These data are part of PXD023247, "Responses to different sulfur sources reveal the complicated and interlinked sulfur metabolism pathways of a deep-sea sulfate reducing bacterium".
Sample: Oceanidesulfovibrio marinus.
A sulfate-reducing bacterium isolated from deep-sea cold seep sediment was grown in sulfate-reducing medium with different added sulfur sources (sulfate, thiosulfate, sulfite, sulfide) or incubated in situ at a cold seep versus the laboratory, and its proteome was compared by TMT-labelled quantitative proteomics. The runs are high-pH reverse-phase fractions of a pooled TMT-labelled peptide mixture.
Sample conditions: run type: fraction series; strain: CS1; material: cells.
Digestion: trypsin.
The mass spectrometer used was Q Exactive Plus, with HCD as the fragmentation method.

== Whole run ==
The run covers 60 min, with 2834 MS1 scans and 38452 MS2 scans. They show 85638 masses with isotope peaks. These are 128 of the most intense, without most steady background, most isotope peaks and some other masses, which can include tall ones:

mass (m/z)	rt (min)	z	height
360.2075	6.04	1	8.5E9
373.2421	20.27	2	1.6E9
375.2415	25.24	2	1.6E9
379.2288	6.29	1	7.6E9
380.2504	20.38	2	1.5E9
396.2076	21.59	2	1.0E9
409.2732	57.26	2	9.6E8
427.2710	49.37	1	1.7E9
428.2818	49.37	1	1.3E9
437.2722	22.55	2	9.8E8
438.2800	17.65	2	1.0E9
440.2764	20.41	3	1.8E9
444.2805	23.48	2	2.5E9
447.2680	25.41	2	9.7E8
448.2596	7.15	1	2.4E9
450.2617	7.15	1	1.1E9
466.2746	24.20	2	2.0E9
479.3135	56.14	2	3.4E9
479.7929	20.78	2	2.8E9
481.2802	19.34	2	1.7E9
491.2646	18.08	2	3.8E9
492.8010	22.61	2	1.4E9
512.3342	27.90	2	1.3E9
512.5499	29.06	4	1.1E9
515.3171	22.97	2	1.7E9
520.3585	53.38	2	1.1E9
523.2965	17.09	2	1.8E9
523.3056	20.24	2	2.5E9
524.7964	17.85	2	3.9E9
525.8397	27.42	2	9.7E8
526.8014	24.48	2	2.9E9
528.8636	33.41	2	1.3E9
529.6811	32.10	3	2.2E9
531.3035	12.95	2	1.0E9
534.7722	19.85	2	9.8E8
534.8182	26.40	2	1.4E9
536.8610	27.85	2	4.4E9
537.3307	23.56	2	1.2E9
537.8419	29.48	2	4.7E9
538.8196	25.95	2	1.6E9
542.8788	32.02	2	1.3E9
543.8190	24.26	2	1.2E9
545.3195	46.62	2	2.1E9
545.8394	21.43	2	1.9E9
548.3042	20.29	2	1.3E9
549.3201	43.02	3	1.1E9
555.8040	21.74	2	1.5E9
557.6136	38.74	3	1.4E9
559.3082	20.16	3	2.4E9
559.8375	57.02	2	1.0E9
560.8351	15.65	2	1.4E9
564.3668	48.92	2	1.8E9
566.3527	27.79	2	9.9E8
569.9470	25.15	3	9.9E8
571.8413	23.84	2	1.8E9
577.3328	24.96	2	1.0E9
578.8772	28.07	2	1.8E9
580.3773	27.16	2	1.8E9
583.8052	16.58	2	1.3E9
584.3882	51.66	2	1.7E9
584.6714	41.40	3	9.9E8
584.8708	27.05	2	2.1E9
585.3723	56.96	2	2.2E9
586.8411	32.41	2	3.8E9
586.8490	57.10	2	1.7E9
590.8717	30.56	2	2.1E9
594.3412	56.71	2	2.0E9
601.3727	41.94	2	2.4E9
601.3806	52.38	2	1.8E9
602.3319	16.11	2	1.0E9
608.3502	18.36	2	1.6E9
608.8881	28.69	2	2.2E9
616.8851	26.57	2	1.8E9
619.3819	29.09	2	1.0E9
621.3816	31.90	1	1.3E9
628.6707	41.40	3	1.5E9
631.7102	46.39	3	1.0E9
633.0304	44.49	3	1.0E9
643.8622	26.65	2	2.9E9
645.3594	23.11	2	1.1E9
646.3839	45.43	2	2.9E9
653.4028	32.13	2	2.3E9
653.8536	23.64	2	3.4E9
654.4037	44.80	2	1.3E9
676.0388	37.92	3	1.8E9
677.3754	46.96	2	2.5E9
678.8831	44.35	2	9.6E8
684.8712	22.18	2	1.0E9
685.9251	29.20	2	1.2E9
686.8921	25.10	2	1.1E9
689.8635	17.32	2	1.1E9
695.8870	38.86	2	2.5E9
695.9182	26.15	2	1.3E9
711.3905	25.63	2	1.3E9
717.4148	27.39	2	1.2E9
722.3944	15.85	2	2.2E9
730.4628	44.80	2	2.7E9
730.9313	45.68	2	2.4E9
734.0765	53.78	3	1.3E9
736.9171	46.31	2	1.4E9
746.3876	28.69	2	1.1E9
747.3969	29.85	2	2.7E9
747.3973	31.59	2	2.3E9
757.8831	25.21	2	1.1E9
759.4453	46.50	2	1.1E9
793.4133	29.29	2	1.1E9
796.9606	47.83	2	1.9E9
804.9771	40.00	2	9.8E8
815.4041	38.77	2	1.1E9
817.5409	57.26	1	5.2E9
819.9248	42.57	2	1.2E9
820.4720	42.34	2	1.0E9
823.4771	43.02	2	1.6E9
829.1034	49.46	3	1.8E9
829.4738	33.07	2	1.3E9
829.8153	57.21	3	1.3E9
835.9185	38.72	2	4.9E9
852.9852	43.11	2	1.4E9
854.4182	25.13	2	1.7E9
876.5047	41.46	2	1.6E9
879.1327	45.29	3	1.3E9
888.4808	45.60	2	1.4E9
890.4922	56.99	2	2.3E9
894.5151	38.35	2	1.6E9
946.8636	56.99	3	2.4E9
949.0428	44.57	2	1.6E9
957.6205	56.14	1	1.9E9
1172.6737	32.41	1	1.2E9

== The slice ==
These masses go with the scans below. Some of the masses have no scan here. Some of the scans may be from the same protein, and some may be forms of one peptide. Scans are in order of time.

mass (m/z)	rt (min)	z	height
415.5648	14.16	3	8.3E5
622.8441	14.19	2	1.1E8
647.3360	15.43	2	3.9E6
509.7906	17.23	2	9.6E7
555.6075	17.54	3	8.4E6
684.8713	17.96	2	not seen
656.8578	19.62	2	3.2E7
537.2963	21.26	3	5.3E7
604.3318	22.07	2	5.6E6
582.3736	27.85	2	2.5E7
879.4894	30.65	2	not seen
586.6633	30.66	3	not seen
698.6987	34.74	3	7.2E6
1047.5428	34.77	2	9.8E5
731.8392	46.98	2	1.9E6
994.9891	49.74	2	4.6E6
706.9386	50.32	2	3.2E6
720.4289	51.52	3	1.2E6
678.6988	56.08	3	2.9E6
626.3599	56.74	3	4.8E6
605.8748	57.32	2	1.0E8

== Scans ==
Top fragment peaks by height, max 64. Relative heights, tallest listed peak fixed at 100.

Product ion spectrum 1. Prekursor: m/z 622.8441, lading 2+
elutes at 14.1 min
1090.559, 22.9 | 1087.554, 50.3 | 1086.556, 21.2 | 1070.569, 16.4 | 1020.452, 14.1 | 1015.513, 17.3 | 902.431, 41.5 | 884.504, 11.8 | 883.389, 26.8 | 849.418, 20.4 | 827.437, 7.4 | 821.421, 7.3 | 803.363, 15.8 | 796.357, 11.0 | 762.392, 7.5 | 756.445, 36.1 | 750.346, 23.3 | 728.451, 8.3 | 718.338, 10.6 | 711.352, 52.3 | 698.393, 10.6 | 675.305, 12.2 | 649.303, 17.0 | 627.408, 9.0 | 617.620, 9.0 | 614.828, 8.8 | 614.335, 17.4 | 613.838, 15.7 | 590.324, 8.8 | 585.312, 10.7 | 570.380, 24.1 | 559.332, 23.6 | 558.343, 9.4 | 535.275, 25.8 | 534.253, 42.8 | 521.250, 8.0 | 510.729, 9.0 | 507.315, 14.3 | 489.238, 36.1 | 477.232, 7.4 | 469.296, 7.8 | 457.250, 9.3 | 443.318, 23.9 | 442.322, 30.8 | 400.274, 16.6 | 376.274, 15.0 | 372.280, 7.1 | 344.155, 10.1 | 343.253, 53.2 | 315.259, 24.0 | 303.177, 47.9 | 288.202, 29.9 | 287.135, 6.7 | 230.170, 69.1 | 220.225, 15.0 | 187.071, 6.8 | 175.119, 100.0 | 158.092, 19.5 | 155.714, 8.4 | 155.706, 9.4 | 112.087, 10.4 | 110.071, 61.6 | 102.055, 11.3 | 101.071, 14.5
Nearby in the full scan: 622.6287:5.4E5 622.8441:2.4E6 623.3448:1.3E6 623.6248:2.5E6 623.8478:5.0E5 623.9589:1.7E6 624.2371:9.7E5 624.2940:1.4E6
Candidate: (tmt)-LVQGEQGER
Match confidence: confident, 99%
Source protein: AsmA family protein (E8L03_19130, A0ABX6NL10)
Labelled peaks:
* 101.071 = imm Q
* 102.055 = imm E
* 112.087 = imm R-NH3
* 158.092 = y1-NH3
* 175.119 = y1
* 230.170 = tag ion
* 287.135 = y2-NH3
* 315.259 = a1
* 343.253 = b1
* 344.155 = y3-NH3
* 442.322 = b2
* 489.238 = y4
* 570.380 = b3
* 613.838 = prec-H2O^2
* 614.335 = prec-NH3^2
* 675.305 = y6
* 728.451 = a5
* 756.445 = b5
* 803.363 = y7
* 884.504 = b6
* 902.431 = y8
* 1070.569 = b8

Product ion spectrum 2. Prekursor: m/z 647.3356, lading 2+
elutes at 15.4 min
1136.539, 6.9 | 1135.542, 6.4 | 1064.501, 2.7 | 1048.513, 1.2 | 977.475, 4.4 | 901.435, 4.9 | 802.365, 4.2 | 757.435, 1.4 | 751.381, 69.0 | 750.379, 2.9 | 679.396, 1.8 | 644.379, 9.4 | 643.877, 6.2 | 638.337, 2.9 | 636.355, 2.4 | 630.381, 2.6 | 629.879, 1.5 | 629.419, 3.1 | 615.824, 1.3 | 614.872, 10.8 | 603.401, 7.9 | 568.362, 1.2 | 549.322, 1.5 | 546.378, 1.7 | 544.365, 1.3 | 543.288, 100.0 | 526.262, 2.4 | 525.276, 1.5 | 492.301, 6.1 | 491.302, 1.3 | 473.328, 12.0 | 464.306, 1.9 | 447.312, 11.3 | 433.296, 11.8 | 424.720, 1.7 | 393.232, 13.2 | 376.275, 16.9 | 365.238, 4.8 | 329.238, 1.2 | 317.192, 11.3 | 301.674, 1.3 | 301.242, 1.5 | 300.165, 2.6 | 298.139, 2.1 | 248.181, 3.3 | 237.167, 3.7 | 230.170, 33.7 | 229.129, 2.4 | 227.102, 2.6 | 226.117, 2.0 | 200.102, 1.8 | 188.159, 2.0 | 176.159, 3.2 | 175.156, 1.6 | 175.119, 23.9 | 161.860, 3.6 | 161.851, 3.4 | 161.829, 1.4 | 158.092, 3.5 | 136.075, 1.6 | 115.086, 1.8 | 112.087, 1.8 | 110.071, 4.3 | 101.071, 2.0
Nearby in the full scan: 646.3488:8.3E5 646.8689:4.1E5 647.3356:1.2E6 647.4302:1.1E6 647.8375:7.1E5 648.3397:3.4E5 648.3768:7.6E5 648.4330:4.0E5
Candidate: (tmt)-YVGSDPEAAR
Match confidence: confident, 99%
Source protein: Glycerol-3-phosphate dehydrogenase (glpA, A0ABX6NLC3)
Labelled peaks:
* 112.087 = imm R-NH3
* 136.075 = imm Y
* 158.092 = y1-NH3
* 175.119 = y1
* 227.102 = internal-PE
* 229.129 = y2-NH3
* 230.170 = tag ion
* 298.139 = internal-PEA
* 300.165 = y3-NH3
* 317.192 = y3
* 365.238 = a1
* 393.232 = b1
* 464.306 = a2
* 492.301 = b2
* 525.276 = y5-H2O
* 526.262 = y5-NH3
* 543.288 = y5
* 549.322 = b3
* 636.355 = b4
* 751.381 = b5
* 802.365 = y8
* 901.435 = y9
* 977.475 = b7
* 1048.513 = b8

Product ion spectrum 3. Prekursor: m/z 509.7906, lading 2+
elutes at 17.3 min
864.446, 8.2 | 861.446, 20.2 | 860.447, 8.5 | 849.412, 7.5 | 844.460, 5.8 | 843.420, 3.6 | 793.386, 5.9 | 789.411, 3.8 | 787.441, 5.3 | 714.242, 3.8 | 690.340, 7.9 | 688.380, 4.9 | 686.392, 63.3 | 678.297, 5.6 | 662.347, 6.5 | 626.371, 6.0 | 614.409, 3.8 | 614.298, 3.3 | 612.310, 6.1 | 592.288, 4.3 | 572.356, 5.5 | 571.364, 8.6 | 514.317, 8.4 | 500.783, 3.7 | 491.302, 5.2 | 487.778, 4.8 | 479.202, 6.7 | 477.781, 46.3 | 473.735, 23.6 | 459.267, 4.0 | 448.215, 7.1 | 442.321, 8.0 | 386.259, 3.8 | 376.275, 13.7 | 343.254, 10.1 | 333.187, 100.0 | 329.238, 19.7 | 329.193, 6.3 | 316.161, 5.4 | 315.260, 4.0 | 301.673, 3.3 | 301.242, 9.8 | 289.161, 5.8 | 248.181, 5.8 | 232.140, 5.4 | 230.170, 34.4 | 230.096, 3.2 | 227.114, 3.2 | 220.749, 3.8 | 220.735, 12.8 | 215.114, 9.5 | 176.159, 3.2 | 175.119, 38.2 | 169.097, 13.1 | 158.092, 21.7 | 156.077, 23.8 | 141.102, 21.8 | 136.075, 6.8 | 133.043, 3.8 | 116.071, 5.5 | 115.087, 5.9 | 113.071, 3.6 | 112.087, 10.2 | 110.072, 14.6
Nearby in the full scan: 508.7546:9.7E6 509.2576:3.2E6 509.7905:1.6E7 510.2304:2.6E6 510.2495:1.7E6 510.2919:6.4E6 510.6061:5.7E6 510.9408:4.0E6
Candidate: (tmt)-VLEDTGR
Match confidence: confident, 99%
Source protein: AsmA family protein (E8L03_19130, A0ABX6NL10)
Labelled peaks:
* 112.087 = imm R-NH3
* 158.092 = y1-NH3
* 175.119 = y1
* 215.114 = y2-NH3
* 230.170 = tag ion
* 232.140 = y2
* 301.242 = a1
* 316.161 = y3-NH3
* 329.238 = b1
* 333.187 = y3
* 442.321 = b2
* 448.215 = y4
* 500.783 = prec-H2O^2
* 571.364 = b3
* 686.392 = b4
* 690.340 = y6
* 787.441 = b5
* 844.460 = b6

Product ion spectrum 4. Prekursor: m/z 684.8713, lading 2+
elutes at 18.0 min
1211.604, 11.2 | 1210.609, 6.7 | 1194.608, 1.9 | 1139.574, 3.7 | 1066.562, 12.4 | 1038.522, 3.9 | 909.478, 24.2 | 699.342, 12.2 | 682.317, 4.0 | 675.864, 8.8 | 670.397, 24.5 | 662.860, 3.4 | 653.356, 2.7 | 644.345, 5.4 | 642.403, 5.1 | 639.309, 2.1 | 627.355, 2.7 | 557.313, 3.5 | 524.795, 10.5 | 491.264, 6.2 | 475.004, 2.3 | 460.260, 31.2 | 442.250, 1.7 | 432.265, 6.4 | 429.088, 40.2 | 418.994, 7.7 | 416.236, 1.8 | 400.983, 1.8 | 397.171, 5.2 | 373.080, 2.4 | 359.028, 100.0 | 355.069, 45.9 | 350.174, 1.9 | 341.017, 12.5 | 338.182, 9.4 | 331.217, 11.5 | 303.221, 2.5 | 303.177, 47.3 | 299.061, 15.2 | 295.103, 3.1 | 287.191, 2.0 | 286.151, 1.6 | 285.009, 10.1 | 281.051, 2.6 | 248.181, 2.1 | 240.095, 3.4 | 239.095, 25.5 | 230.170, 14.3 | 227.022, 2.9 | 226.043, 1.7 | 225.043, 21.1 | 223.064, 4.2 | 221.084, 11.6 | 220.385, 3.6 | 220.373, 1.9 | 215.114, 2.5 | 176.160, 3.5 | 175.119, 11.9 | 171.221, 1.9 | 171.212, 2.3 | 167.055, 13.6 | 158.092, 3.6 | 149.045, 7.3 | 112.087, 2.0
Candidate: (tmt)-TEPLPPSDAGR
Match confidence: confident, 99%
Source protein: Glycerol-3-phosphate dehydrogenase (glpA, A0ABX6NLC3)
Labelled peaks:
* 112.087 = imm R-NH3
* 158.092 = y1-NH3
* 175.119 = y1
* 215.114 = y2-NH3
* 230.170 = tag ion
* 286.151 = y3-NH3
* 303.177 = y3
* 303.221 = a1
* 331.217 = b1
* 350.174 = y7^2
* 397.171 = internal-PPSD
* 432.265 = a2
* 442.250 = b2-H2O
* 460.260 = b2
* 557.313 = b3
* 642.403 = a4
* 670.397 = b4
* 675.864 = prec-H2O^2
* 682.317 = y7-NH3
* 699.342 = y7
* 909.478 = y9
* 1038.522 = y10
* 1066.562 = b8

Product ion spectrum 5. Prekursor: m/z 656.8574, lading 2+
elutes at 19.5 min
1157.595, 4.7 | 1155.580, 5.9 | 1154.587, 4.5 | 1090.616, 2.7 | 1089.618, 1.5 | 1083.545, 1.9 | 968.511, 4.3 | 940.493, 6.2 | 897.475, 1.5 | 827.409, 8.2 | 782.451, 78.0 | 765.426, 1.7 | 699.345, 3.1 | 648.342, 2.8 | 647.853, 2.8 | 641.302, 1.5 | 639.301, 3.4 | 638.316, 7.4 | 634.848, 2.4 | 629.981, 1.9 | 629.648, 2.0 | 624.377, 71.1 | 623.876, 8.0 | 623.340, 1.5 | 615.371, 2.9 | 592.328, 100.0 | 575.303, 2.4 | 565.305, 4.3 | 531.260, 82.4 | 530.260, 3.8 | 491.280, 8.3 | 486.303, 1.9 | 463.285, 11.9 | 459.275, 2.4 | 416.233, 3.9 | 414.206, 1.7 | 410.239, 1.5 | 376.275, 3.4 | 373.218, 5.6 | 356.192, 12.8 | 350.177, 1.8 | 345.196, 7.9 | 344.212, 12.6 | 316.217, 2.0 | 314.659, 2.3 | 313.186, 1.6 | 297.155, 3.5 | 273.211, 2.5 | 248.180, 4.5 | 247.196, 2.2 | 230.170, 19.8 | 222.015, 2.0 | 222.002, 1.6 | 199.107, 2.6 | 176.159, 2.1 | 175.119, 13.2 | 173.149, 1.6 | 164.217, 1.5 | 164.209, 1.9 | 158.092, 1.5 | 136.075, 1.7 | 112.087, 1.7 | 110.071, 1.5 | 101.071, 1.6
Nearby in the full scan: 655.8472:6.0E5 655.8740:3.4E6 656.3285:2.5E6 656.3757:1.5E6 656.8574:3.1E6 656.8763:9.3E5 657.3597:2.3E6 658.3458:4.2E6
Candidate: (tmt)-DADPAQLPTR
Match confidence: confident, 99%
Source protein: Uncharacterized protein (DQK91_01830, A0A6P1ZQ87)
Labelled peaks:
* 101.071 = imm Q
* 112.087 = imm R-NH3
* 158.092 = y1-NH3
* 175.119 = y1
* 199.107 = internal-PT
* 230.170 = tag ion
* 297.155 = internal-PAQ
* 313.186 = internal-AQL
* 345.196 = b1
* 356.192 = y3-NH3
* 373.218 = y3
* 410.239 = internal-PAQL
* 416.233 = b2
* 486.303 = y4
* 531.260 = b3
* 647.853 = prec-H2O^2
* 648.342 = prec-NH3^2
* 699.345 = b5
* 765.426 = y7-NH3
* 782.451 = y7
* 827.409 = b6
* 897.475 = y8
* 940.493 = b7
* 968.511 = y9

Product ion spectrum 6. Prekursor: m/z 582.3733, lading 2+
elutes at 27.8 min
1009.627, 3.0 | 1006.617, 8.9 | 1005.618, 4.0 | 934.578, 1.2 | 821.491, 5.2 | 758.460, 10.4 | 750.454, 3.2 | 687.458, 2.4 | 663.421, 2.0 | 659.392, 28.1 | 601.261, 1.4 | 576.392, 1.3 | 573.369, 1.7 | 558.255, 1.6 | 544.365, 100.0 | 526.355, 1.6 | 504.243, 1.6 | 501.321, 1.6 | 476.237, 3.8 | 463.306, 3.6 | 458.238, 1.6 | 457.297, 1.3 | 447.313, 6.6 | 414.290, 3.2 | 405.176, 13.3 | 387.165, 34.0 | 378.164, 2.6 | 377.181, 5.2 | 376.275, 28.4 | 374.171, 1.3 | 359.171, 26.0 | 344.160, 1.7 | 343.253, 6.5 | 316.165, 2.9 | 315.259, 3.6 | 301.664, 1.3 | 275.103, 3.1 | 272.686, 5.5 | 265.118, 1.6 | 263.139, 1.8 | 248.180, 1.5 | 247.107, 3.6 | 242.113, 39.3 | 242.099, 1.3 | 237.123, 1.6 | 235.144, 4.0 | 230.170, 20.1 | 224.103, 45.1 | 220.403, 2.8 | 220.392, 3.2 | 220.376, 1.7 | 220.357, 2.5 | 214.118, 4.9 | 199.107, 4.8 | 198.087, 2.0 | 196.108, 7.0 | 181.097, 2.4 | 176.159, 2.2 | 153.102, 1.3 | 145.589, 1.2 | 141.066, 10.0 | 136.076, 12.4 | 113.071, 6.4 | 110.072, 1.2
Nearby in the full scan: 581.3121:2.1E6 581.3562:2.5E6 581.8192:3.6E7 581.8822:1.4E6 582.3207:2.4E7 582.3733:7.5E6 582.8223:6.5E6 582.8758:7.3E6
Candidate: (tmt)-LASSLSK(tmt)
Match confidence: fairly confident, 90%
Source protein: AsmA family protein (E8L03_19130, A0ABX6NL10)
Labelled peaks:
* 230.170 = tag ion
* 315.259 = a1
* 343.253 = b1
* 376.275 = y1
* 414.290 = b2
* 463.306 = y2
* 501.321 = b3
* 573.369 = prec-H2O^2
* 576.392 = y3
* 663.421 = y4
* 750.454 = y5
* 821.491 = y6

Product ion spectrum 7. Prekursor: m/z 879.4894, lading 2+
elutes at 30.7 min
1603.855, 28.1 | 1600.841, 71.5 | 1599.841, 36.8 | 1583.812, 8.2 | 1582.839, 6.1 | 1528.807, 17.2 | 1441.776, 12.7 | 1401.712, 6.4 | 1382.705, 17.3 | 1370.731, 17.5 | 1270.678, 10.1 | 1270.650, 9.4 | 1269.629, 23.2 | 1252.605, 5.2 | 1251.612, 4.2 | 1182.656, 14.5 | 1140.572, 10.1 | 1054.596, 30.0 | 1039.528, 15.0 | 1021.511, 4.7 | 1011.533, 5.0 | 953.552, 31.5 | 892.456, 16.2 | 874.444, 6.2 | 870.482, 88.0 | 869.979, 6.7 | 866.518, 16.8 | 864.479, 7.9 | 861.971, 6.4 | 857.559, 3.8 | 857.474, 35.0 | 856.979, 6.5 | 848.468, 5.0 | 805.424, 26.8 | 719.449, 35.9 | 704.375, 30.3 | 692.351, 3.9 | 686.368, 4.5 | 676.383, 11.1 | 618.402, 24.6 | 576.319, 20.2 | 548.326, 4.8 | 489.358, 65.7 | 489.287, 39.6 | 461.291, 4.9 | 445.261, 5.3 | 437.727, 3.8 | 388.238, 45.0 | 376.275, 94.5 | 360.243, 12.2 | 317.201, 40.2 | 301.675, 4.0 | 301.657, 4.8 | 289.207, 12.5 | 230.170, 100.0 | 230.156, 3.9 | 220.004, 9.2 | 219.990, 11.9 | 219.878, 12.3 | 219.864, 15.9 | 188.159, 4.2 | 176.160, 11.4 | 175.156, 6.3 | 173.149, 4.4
Candidate: (tmt)-SATSQTSFTELK(tmt)
Match confidence: confident, 99%
Source protein: AsmA family protein (E8L03_19130, A0ABX6NL10)
Labelled peaks:
* 230.170 = tag ion
* 289.207 = a1
* 317.201 = b1
* 360.243 = a2
* 376.275 = y1
* 388.238 = b2
* 461.291 = a3
* 489.287 = b3
* 489.358 = y2
* 548.326 = a4
* 576.319 = b4
* 618.402 = y3
* 676.383 = a5
* 686.368 = b5-H2O
* 704.375 = b5
* 719.449 = y4
* 805.424 = b6
* 866.518 = y5
* 870.482 = prec-H2O^2
* 874.444 = b7-H2O
* 892.456 = b7
* 953.552 = y6
* 1011.533 = a8
* 1021.511 = b8-H2O
* 1039.528 = b8
* 1054.596 = y7
* 1140.572 = b9
* 1182.656 = y8
* 1251.612 = b10-H2O
* 1252.605 = b10-H2O M+1
* 1370.731 = y10
* 1382.705 = b11
* 1441.776 = y11

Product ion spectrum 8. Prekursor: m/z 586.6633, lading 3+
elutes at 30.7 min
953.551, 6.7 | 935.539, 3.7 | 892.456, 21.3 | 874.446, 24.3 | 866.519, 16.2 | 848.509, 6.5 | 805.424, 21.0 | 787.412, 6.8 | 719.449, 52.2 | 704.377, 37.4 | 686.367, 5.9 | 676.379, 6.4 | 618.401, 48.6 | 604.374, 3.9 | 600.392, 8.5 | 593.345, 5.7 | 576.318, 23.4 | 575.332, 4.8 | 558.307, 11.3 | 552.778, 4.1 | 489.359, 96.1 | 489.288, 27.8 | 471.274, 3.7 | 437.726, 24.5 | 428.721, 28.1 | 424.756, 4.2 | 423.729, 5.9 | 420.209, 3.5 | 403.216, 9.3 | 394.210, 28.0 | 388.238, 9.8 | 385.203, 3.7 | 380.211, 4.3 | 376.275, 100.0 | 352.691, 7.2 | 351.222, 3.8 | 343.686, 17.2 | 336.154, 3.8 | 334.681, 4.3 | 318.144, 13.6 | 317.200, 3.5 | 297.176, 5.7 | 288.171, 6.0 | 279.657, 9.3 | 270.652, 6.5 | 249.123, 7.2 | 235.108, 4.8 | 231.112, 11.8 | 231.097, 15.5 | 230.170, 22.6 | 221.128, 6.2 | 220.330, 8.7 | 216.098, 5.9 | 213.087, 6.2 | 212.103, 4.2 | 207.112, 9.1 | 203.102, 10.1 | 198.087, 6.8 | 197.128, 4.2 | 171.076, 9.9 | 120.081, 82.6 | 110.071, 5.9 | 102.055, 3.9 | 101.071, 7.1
The same neutral mass as scan 7, in a different charge state and at about the same time. The peaks in common include that scan's b6, b7, y1, y2, y3, y4, y5 and y6.
Candidate: (tmt)-SATSQTSFTELK(tmt)
Match confidence: confident, 99%
Source protein: AsmA family protein (E8L03_19130, A0ABX6NL10)
Labelled peaks:
* 101.071 = imm Q
* 102.055 = imm E
* 120.081 = imm F
* 198.087 = internal-SQ-H2O
* 203.102 = internal-TE-CO
* 207.112 = internal-SF-CO
* 213.087 = internal-TE-H2O
* 216.098 = internal-SQ
* 221.128 = internal-FT-CO
* 230.170 = tag ion
* 231.097 = internal-TE
* 231.112 = internal-FT-H2O
* 235.108 = internal-SF
* 249.123 = internal-FT
* 317.200 = b1
* 318.144 = internal-TSF-H2O
* 336.154 = internal-TSF
* 351.222 = y4-H2O^2
* 376.275 = y1
* 388.238 = b2
* 424.756 = y5-H2O^2
* 471.274 = b3-H2O
* 489.288 = b3
* 489.359 = y2
* 558.307 = b4-H2O
* 576.318 = b4
* 600.392 = y3-H2O
* 618.401 = y3
* 676.379 = a5
* 686.367 = b5-H2O
* 704.377 = b5
* 719.449 = y4
* 787.412 = b6-H2O
* 805.424 = b6
* 848.509 = y5-H2O
* 866.519 = y5
* 874.446 = b7-H2O
* 892.456 = b7
* 935.539 = y6-H2O
* 953.551 = y6

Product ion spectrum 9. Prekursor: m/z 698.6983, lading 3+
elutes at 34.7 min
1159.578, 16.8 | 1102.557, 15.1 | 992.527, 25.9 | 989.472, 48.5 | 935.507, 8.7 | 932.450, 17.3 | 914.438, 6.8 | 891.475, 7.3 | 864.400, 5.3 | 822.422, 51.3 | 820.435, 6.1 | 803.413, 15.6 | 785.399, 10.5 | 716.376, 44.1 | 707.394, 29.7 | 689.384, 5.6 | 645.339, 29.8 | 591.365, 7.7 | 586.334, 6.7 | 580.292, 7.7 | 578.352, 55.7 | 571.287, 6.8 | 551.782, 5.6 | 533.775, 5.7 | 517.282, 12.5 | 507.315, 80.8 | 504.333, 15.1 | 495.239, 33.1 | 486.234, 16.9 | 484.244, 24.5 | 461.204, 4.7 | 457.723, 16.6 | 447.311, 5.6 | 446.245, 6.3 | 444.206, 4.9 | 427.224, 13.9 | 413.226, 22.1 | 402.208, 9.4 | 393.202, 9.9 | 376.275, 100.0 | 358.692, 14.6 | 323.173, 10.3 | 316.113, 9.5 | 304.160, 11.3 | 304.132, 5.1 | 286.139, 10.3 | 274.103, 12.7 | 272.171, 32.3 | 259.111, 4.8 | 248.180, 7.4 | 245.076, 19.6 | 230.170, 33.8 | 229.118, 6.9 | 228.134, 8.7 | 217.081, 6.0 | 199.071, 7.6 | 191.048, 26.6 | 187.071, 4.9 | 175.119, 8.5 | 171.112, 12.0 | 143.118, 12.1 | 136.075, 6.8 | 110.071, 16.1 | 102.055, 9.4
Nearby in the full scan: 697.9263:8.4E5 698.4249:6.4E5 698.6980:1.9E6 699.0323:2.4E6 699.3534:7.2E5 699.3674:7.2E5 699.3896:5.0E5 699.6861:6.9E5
Candidate: (tmt)-SEAQASEGLGLDEAMK(tmt)
Match confidence: confident, 99%
Source protein: Magnesium transporter MgtE (mgtE, A0ABX6NEP2)
Labelled peaks:
* 102.055 = imm E
* 143.118 = internal-GL-CO
* 171.112 = internal-GL
* 187.071 = internal-EG
* 199.071 = internal-SE-H2O
* 217.081 = internal-SE
* 228.134 = internal-GLG
* 229.118 = internal-LD
* 230.170 = tag ion
* 245.076 = internal-DE
* 274.103 = internal-SEG
* 286.139 = internal-GLD
* 316.113 = internal-DEA
* 376.275 = y1
* 446.245 = b2
* 507.315 = y2
* 517.282 = b3
* 578.352 = y3
* 645.339 = b4
* 689.384 = y4-H2O
* 707.394 = y4
* 716.376 = b5
* 785.399 = b6-H2O
* 803.413 = b6
* 822.422 = y5
* 914.438 = b7-H2O
* 932.450 = b7
* 935.507 = y6
* 989.472 = b8
* 992.527 = y7
* 1102.557 = b9
* 1159.578 = b10

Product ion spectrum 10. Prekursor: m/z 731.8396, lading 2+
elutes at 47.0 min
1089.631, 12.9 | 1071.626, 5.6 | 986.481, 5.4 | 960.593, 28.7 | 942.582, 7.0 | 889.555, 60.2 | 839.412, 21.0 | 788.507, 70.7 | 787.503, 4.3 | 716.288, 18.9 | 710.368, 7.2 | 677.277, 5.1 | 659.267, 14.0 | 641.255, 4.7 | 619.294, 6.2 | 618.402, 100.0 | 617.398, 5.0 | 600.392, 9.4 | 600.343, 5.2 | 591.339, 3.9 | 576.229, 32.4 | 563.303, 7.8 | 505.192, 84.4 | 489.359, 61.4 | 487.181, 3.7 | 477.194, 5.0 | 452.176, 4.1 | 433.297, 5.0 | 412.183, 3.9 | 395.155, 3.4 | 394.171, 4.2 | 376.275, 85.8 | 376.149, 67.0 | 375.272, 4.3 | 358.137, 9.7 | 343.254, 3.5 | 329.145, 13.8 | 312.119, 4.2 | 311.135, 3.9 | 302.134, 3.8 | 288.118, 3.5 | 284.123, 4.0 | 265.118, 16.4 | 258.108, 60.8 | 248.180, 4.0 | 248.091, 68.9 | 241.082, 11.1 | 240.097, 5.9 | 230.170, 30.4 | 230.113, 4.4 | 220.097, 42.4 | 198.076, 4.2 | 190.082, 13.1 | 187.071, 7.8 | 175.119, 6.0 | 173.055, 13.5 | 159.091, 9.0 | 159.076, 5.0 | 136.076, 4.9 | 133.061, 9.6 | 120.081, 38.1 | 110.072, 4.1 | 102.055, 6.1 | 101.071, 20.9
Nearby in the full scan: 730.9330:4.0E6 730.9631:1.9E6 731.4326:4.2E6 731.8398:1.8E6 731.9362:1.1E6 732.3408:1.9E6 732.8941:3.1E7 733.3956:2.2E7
Candidate: (tmt)-GFEFEFTGEGN
Match confidence: confident, 99%
Source protein: AsmA family protein (E8L03_19130, A0ABX6NL10)
Labelled peaks:
* 102.055 = imm E
* 120.081 = imm F
* 133.061 = y1
* 173.055 = y2-NH3
* 190.082 = y2
* 230.170 = tag ion
* 358.137 = y4-H2O
* 376.149 = y4
* 477.194 = y5
* 563.303 = b3
* 710.368 = b4
* 839.412 = b5
* 986.481 = b6

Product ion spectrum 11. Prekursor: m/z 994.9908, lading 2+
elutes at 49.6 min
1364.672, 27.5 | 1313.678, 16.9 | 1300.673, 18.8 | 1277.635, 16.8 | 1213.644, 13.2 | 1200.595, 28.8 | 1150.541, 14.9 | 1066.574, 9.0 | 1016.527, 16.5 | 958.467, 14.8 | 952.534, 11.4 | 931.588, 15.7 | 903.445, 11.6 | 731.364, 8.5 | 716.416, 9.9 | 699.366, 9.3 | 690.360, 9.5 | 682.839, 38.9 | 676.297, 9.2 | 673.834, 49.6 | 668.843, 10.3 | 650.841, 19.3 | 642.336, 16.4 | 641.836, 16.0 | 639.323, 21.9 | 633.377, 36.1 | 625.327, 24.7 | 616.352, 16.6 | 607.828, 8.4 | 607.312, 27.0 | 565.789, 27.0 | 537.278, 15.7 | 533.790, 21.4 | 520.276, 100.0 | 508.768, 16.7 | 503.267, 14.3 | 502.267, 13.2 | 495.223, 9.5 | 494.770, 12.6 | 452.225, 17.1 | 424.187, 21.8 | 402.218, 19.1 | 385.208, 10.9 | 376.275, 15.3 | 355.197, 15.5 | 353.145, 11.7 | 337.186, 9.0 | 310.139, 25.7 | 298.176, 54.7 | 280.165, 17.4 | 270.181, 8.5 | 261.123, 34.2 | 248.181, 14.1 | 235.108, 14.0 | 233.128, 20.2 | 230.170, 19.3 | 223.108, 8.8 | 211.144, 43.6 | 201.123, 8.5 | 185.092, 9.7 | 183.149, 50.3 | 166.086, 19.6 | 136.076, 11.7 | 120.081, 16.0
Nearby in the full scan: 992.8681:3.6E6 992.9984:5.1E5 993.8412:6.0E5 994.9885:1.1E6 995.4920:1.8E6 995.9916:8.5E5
Candidate: (tmt)-QIENEDIEIPYYAY
Match confidence: doubtful, 30%
Source protein: Magnesium transporter MgtE (mgtE, A0ABX6NEP2), if the peptide is right
Labelled peaks:
* 136.076 = imm Y
* 230.170 = tag ion
* 235.108 = y2-H2O
* 676.297 = y5
* 958.467 = b6
* 1200.595 = b8
* 1313.678 = b9

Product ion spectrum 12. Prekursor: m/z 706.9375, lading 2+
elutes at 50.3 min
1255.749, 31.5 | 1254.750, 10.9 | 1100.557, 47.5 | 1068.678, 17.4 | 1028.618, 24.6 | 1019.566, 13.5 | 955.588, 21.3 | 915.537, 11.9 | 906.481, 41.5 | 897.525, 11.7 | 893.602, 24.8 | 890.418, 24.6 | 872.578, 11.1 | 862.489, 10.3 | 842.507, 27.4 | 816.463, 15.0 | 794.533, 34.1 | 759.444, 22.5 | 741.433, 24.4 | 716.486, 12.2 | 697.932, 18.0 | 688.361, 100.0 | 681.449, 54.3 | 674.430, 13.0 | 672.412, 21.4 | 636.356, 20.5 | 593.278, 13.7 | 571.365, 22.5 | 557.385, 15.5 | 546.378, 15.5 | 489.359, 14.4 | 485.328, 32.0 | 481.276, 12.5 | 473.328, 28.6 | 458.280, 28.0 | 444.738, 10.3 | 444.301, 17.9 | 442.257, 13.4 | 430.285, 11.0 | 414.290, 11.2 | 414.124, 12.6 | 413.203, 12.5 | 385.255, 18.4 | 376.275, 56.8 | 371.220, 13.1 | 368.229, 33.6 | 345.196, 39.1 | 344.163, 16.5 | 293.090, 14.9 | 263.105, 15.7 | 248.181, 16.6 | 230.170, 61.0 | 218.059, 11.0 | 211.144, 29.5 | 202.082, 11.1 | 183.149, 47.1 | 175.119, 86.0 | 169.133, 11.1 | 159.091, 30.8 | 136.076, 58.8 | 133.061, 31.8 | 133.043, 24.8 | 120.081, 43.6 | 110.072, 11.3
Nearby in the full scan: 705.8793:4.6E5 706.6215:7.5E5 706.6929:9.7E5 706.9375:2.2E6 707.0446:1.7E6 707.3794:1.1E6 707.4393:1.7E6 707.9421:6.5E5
Candidate: (tmt)-DLLSASVLPIR
Match confidence: confident, 99%
Source protein: AsmA family protein (E8L03_19130, A0ABX6NL10)
Labelled peaks:
* 175.119 = y1
* 230.170 = tag ion
* 345.196 = b1
* 368.229 = y3-NH3
* 385.255 = y3
* 430.285 = a2
* 458.280 = b2
* 571.365 = b3
* 697.932 = prec-H2O^2
* 816.463 = b6
* 842.507 = y8
* 897.525 = b7-H2O
* 915.537 = b7
* 955.588 = y9
* 1028.618 = b8
* 1068.678 = y10

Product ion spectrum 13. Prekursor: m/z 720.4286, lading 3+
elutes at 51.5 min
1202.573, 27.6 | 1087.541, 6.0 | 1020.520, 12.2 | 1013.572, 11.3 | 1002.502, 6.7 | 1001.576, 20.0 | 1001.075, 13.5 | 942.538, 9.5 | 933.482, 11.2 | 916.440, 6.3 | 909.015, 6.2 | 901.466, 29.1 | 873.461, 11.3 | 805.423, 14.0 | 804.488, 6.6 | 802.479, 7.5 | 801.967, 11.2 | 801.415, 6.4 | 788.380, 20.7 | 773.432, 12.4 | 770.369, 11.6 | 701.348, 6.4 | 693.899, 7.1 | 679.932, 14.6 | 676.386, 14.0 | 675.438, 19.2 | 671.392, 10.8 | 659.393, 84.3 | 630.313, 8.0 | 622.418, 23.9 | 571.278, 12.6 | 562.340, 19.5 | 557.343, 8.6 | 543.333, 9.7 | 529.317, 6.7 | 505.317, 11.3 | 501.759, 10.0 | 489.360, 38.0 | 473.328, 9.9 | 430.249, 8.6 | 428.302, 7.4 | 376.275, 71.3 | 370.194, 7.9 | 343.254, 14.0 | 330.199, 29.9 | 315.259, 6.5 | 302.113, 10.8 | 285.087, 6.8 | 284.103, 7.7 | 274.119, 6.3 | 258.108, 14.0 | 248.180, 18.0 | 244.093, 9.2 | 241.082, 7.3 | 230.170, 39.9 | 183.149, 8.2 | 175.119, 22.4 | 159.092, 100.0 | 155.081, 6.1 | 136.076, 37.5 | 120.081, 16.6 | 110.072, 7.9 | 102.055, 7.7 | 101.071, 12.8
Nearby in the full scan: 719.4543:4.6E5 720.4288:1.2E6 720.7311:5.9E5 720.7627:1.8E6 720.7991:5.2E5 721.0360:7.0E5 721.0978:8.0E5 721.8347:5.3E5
Candidate: (tmt)-LVDEDDK(tmt)LVSVLSLR
Match confidence: leaning, 80%
Source protein: Magnesium transporter MgtE (mgtE, A0ABX6NEP2), if the peptide is right
Labelled peaks:
* 102.055 = imm E
* 175.119 = y1
* 230.170 = tag ion
* 315.259 = a1
* 343.254 = b1
* 622.418 = y9^2
* 679.932 = y10^2
* 693.899 = b8^2
* 801.415 = b5
* 801.967 = y12^2
* 909.015 = y14^2
* 916.440 = b6

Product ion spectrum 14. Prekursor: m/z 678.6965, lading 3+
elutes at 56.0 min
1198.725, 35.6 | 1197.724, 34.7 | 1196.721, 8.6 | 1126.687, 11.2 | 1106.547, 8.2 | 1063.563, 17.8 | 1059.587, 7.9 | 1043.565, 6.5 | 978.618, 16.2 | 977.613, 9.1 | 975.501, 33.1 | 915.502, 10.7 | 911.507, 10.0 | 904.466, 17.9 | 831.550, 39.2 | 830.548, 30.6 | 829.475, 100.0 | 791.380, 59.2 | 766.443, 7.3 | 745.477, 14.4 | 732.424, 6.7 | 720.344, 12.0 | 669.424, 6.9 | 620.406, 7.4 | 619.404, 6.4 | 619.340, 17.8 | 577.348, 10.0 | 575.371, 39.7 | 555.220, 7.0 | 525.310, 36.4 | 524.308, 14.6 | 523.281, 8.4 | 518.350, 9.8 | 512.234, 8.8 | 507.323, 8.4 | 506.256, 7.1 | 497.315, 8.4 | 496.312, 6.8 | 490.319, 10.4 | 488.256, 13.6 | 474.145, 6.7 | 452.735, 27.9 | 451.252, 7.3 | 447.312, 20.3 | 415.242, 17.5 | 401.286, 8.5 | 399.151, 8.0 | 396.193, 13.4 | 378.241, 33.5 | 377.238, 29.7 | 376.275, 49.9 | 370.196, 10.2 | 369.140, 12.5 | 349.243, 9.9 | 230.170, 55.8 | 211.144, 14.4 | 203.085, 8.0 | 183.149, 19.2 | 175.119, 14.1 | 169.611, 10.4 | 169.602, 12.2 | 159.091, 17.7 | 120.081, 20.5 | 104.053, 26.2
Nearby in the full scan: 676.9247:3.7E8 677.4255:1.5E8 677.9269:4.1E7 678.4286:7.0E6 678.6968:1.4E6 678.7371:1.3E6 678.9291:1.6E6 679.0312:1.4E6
Candidate: (tmt)-M(ox)LDDAIAMVPILETTR
Match confidence: confident, 99%
Source protein: Glycerol-3-phosphate dehydrogenase (glpA, A0ABX6NLC3)
Labelled peaks:
* 104.053 = imm M
* 175.119 = y1
* 230.170 = tag ion
* 415.242 = y7^2
* 506.256 = y4
* 619.340 = y5
* 720.344 = b4
* 732.424 = y6
* 791.380 = b5
* 829.475 = y7
* 904.466 = b6
* 911.507 = b7-CH4SO
* 975.501 = b7
* 1059.587 = y9
* 1106.547 = b8
Looks chimeric with: (tmt)-FLDVGTGSGILGIGAAK(tmt) [z=3] - y1 376.275, y2 447.312, b2 490.319, y3 518.350, y4 575.371, y6 745.477, b9 1063.563

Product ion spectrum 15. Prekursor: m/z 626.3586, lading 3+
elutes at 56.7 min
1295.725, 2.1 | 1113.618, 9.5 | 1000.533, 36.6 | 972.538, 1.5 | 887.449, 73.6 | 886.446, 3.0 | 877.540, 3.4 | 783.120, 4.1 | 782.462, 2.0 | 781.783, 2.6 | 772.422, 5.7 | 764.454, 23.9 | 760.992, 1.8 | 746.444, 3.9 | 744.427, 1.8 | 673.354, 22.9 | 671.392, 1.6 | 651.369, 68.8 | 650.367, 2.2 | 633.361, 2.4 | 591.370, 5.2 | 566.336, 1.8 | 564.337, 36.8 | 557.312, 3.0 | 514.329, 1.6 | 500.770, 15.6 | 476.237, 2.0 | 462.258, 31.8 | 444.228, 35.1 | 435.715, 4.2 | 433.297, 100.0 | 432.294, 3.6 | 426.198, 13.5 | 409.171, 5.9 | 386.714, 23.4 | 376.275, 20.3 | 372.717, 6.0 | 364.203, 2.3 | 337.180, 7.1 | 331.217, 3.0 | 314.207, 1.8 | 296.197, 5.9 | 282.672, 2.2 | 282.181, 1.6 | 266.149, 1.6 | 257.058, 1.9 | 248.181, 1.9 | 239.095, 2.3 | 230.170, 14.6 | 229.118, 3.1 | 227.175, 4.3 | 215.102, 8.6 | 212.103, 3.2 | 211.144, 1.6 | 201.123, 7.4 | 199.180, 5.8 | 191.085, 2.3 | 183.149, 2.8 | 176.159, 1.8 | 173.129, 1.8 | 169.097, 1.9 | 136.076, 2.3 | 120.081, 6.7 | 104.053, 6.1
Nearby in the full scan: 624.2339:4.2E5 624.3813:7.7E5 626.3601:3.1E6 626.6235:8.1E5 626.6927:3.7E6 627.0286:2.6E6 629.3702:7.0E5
Candidate: (tmt)-TMPNVDLLLSMGK(tmt)
Match confidence: confident, 99%
Source protein: AsmA family protein (E8L03_19130, A0ABX6NL10)
Labelled peaks:
* 104.053 = imm M
* 173.129 = internal-LS-CO
* 199.180 = internal-LL-CO
* 201.123 = internal-LS
* 212.103 = internal-PN
* 215.102 = internal-VD
* 227.175 = internal-LL
* 229.118 = internal-DL
* 230.170 = tag ion
* 282.672 = y3^2
* 296.197 = internal-LLS-H2O
* 314.207 = internal-LLS
* 331.217 = b1
* 376.275 = y1
* 426.198 = internal-PNVD
* 433.297 = y2
* 462.258 = b2
* 564.337 = y3
* 633.361 = y4-H2O
* 651.369 = y4
* 673.354 = b4
* 744.427 = a5
* 746.444 = y5-H2O
* 764.454 = y5
* 772.422 = b5
* 877.540 = y6
* 887.449 = b6
* 972.538 = a7
* 1000.533 = b7
* 1113.618 = b8
* 1295.725 = b10-H2O

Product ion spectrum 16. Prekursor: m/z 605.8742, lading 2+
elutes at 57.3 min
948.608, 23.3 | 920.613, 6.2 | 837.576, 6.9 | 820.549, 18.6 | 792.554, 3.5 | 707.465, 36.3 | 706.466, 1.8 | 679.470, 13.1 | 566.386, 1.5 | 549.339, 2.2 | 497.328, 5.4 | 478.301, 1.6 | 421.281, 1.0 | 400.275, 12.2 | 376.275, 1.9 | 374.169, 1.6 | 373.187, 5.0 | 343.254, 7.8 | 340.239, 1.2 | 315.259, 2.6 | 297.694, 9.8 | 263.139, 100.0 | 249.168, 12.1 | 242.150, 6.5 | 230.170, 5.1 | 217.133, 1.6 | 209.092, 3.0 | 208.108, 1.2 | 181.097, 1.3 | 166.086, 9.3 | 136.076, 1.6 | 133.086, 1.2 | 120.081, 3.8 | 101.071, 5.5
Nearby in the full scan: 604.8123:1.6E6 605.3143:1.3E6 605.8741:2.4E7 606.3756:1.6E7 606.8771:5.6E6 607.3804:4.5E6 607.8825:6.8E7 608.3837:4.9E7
Candidate: (tmt)-LGPPILQPF
Match confidence: confident, 99%
Source protein: NADH-quinone oxidoreductase subunit H (E8L03_00065, A0ABX6NBE8)
Labelled peaks:
* 101.071 = imm Q
* 120.081 = imm F
* 166.086 = y1
* 230.170 = tag ion
* 242.150 = internal-LQ
* 263.139 = y2
* 315.259 = a1
* 343.254 = b1
* 373.187 = y3-H2O
* 374.169 = y3-NH3
* 400.275 = b2
* 421.281 = internal-PPIL
* 497.328 = b3
* 549.339 = internal-PPILQ
* 679.470 = a5
* 707.465 = b5
* 792.554 = a6
* 820.549 = b6
* 920.613 = a7
* 948.608 = b7

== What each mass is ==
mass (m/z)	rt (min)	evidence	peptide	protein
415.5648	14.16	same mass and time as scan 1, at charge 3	(tmt)-LVQGEQGER	AsmA family protein (A0ABX6NL10)
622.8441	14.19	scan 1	(tmt)-LVQGEQGER	AsmA family protein (A0ABX6NL10)
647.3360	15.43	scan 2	(tmt)-YVGSDPEAAR	glpA
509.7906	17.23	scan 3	(tmt)-VLEDTGR	AsmA family protein (A0ABX6NL10)
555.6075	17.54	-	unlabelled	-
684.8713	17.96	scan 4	(tmt)-TEPLPPSDAGR	glpA
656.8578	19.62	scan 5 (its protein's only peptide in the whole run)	(tmt)-DADPAQLPTR	Uncharacterized protein (A0A6P1ZQ87) (rests on one peptide)
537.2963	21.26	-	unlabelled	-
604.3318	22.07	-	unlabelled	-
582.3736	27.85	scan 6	(tmt)-LASSLSK(tmt)	AsmA family protein (A0ABX6NL10)
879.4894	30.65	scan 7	(tmt)-SATSQTSFTELK(tmt)	AsmA family protein (A0ABX6NL10)
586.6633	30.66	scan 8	(tmt)-SATSQTSFTELK(tmt)	AsmA family protein (A0ABX6NL10)
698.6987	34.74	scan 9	(tmt)-SEAQASEGLGLDEAMK(tmt)	mgtE
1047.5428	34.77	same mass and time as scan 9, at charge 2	(tmt)-SEAQASEGLGLDEAMK(tmt)	mgtE
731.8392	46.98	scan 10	(tmt)-GFEFEFTGEGN	AsmA family protein (A0ABX6NL10)
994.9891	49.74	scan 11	(tmt)-QIENEDIEIPYYAY (only a guess)	mgtE, if the peptide is right
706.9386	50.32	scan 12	(tmt)-DLLSASVLPIR	AsmA family protein (A0ABX6NL10)
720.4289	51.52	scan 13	(tmt)-LVDEDDK(tmt)LVSVLSLR (uncertain)	mgtE, if the peptide is right
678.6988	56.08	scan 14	(tmt)-M(ox)LDDAIAMVPILETTR	glpA
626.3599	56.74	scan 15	(tmt)-TMPNVDLLLSMGK(tmt)	AsmA family protein (A0ABX6NL10)
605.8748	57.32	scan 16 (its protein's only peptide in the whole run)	(tmt)-LGPPILQPF	NADH-quinone oxidoreductase subunit H (A0ABX6NBE8) (rests on one peptide)

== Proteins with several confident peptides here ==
- Scans 1, 3, 6, 7, 8, 10, 12 and 15: 7 peptides of AsmA family protein (E8L03_19130, A0ABX6NL10). These scans cover residues 37-43, 45-51, 121-129, 246-256, 429-441, 576-587 and 631-641 of its 744 residues.
- Scans 2, 4 and 14: 3 peptides of Glycerol-3-phosphate dehydrogenase (glpA, A0ABX6NLC3). These scans cover residues 57-66, 286-301 and 386-396 of its 527 residues.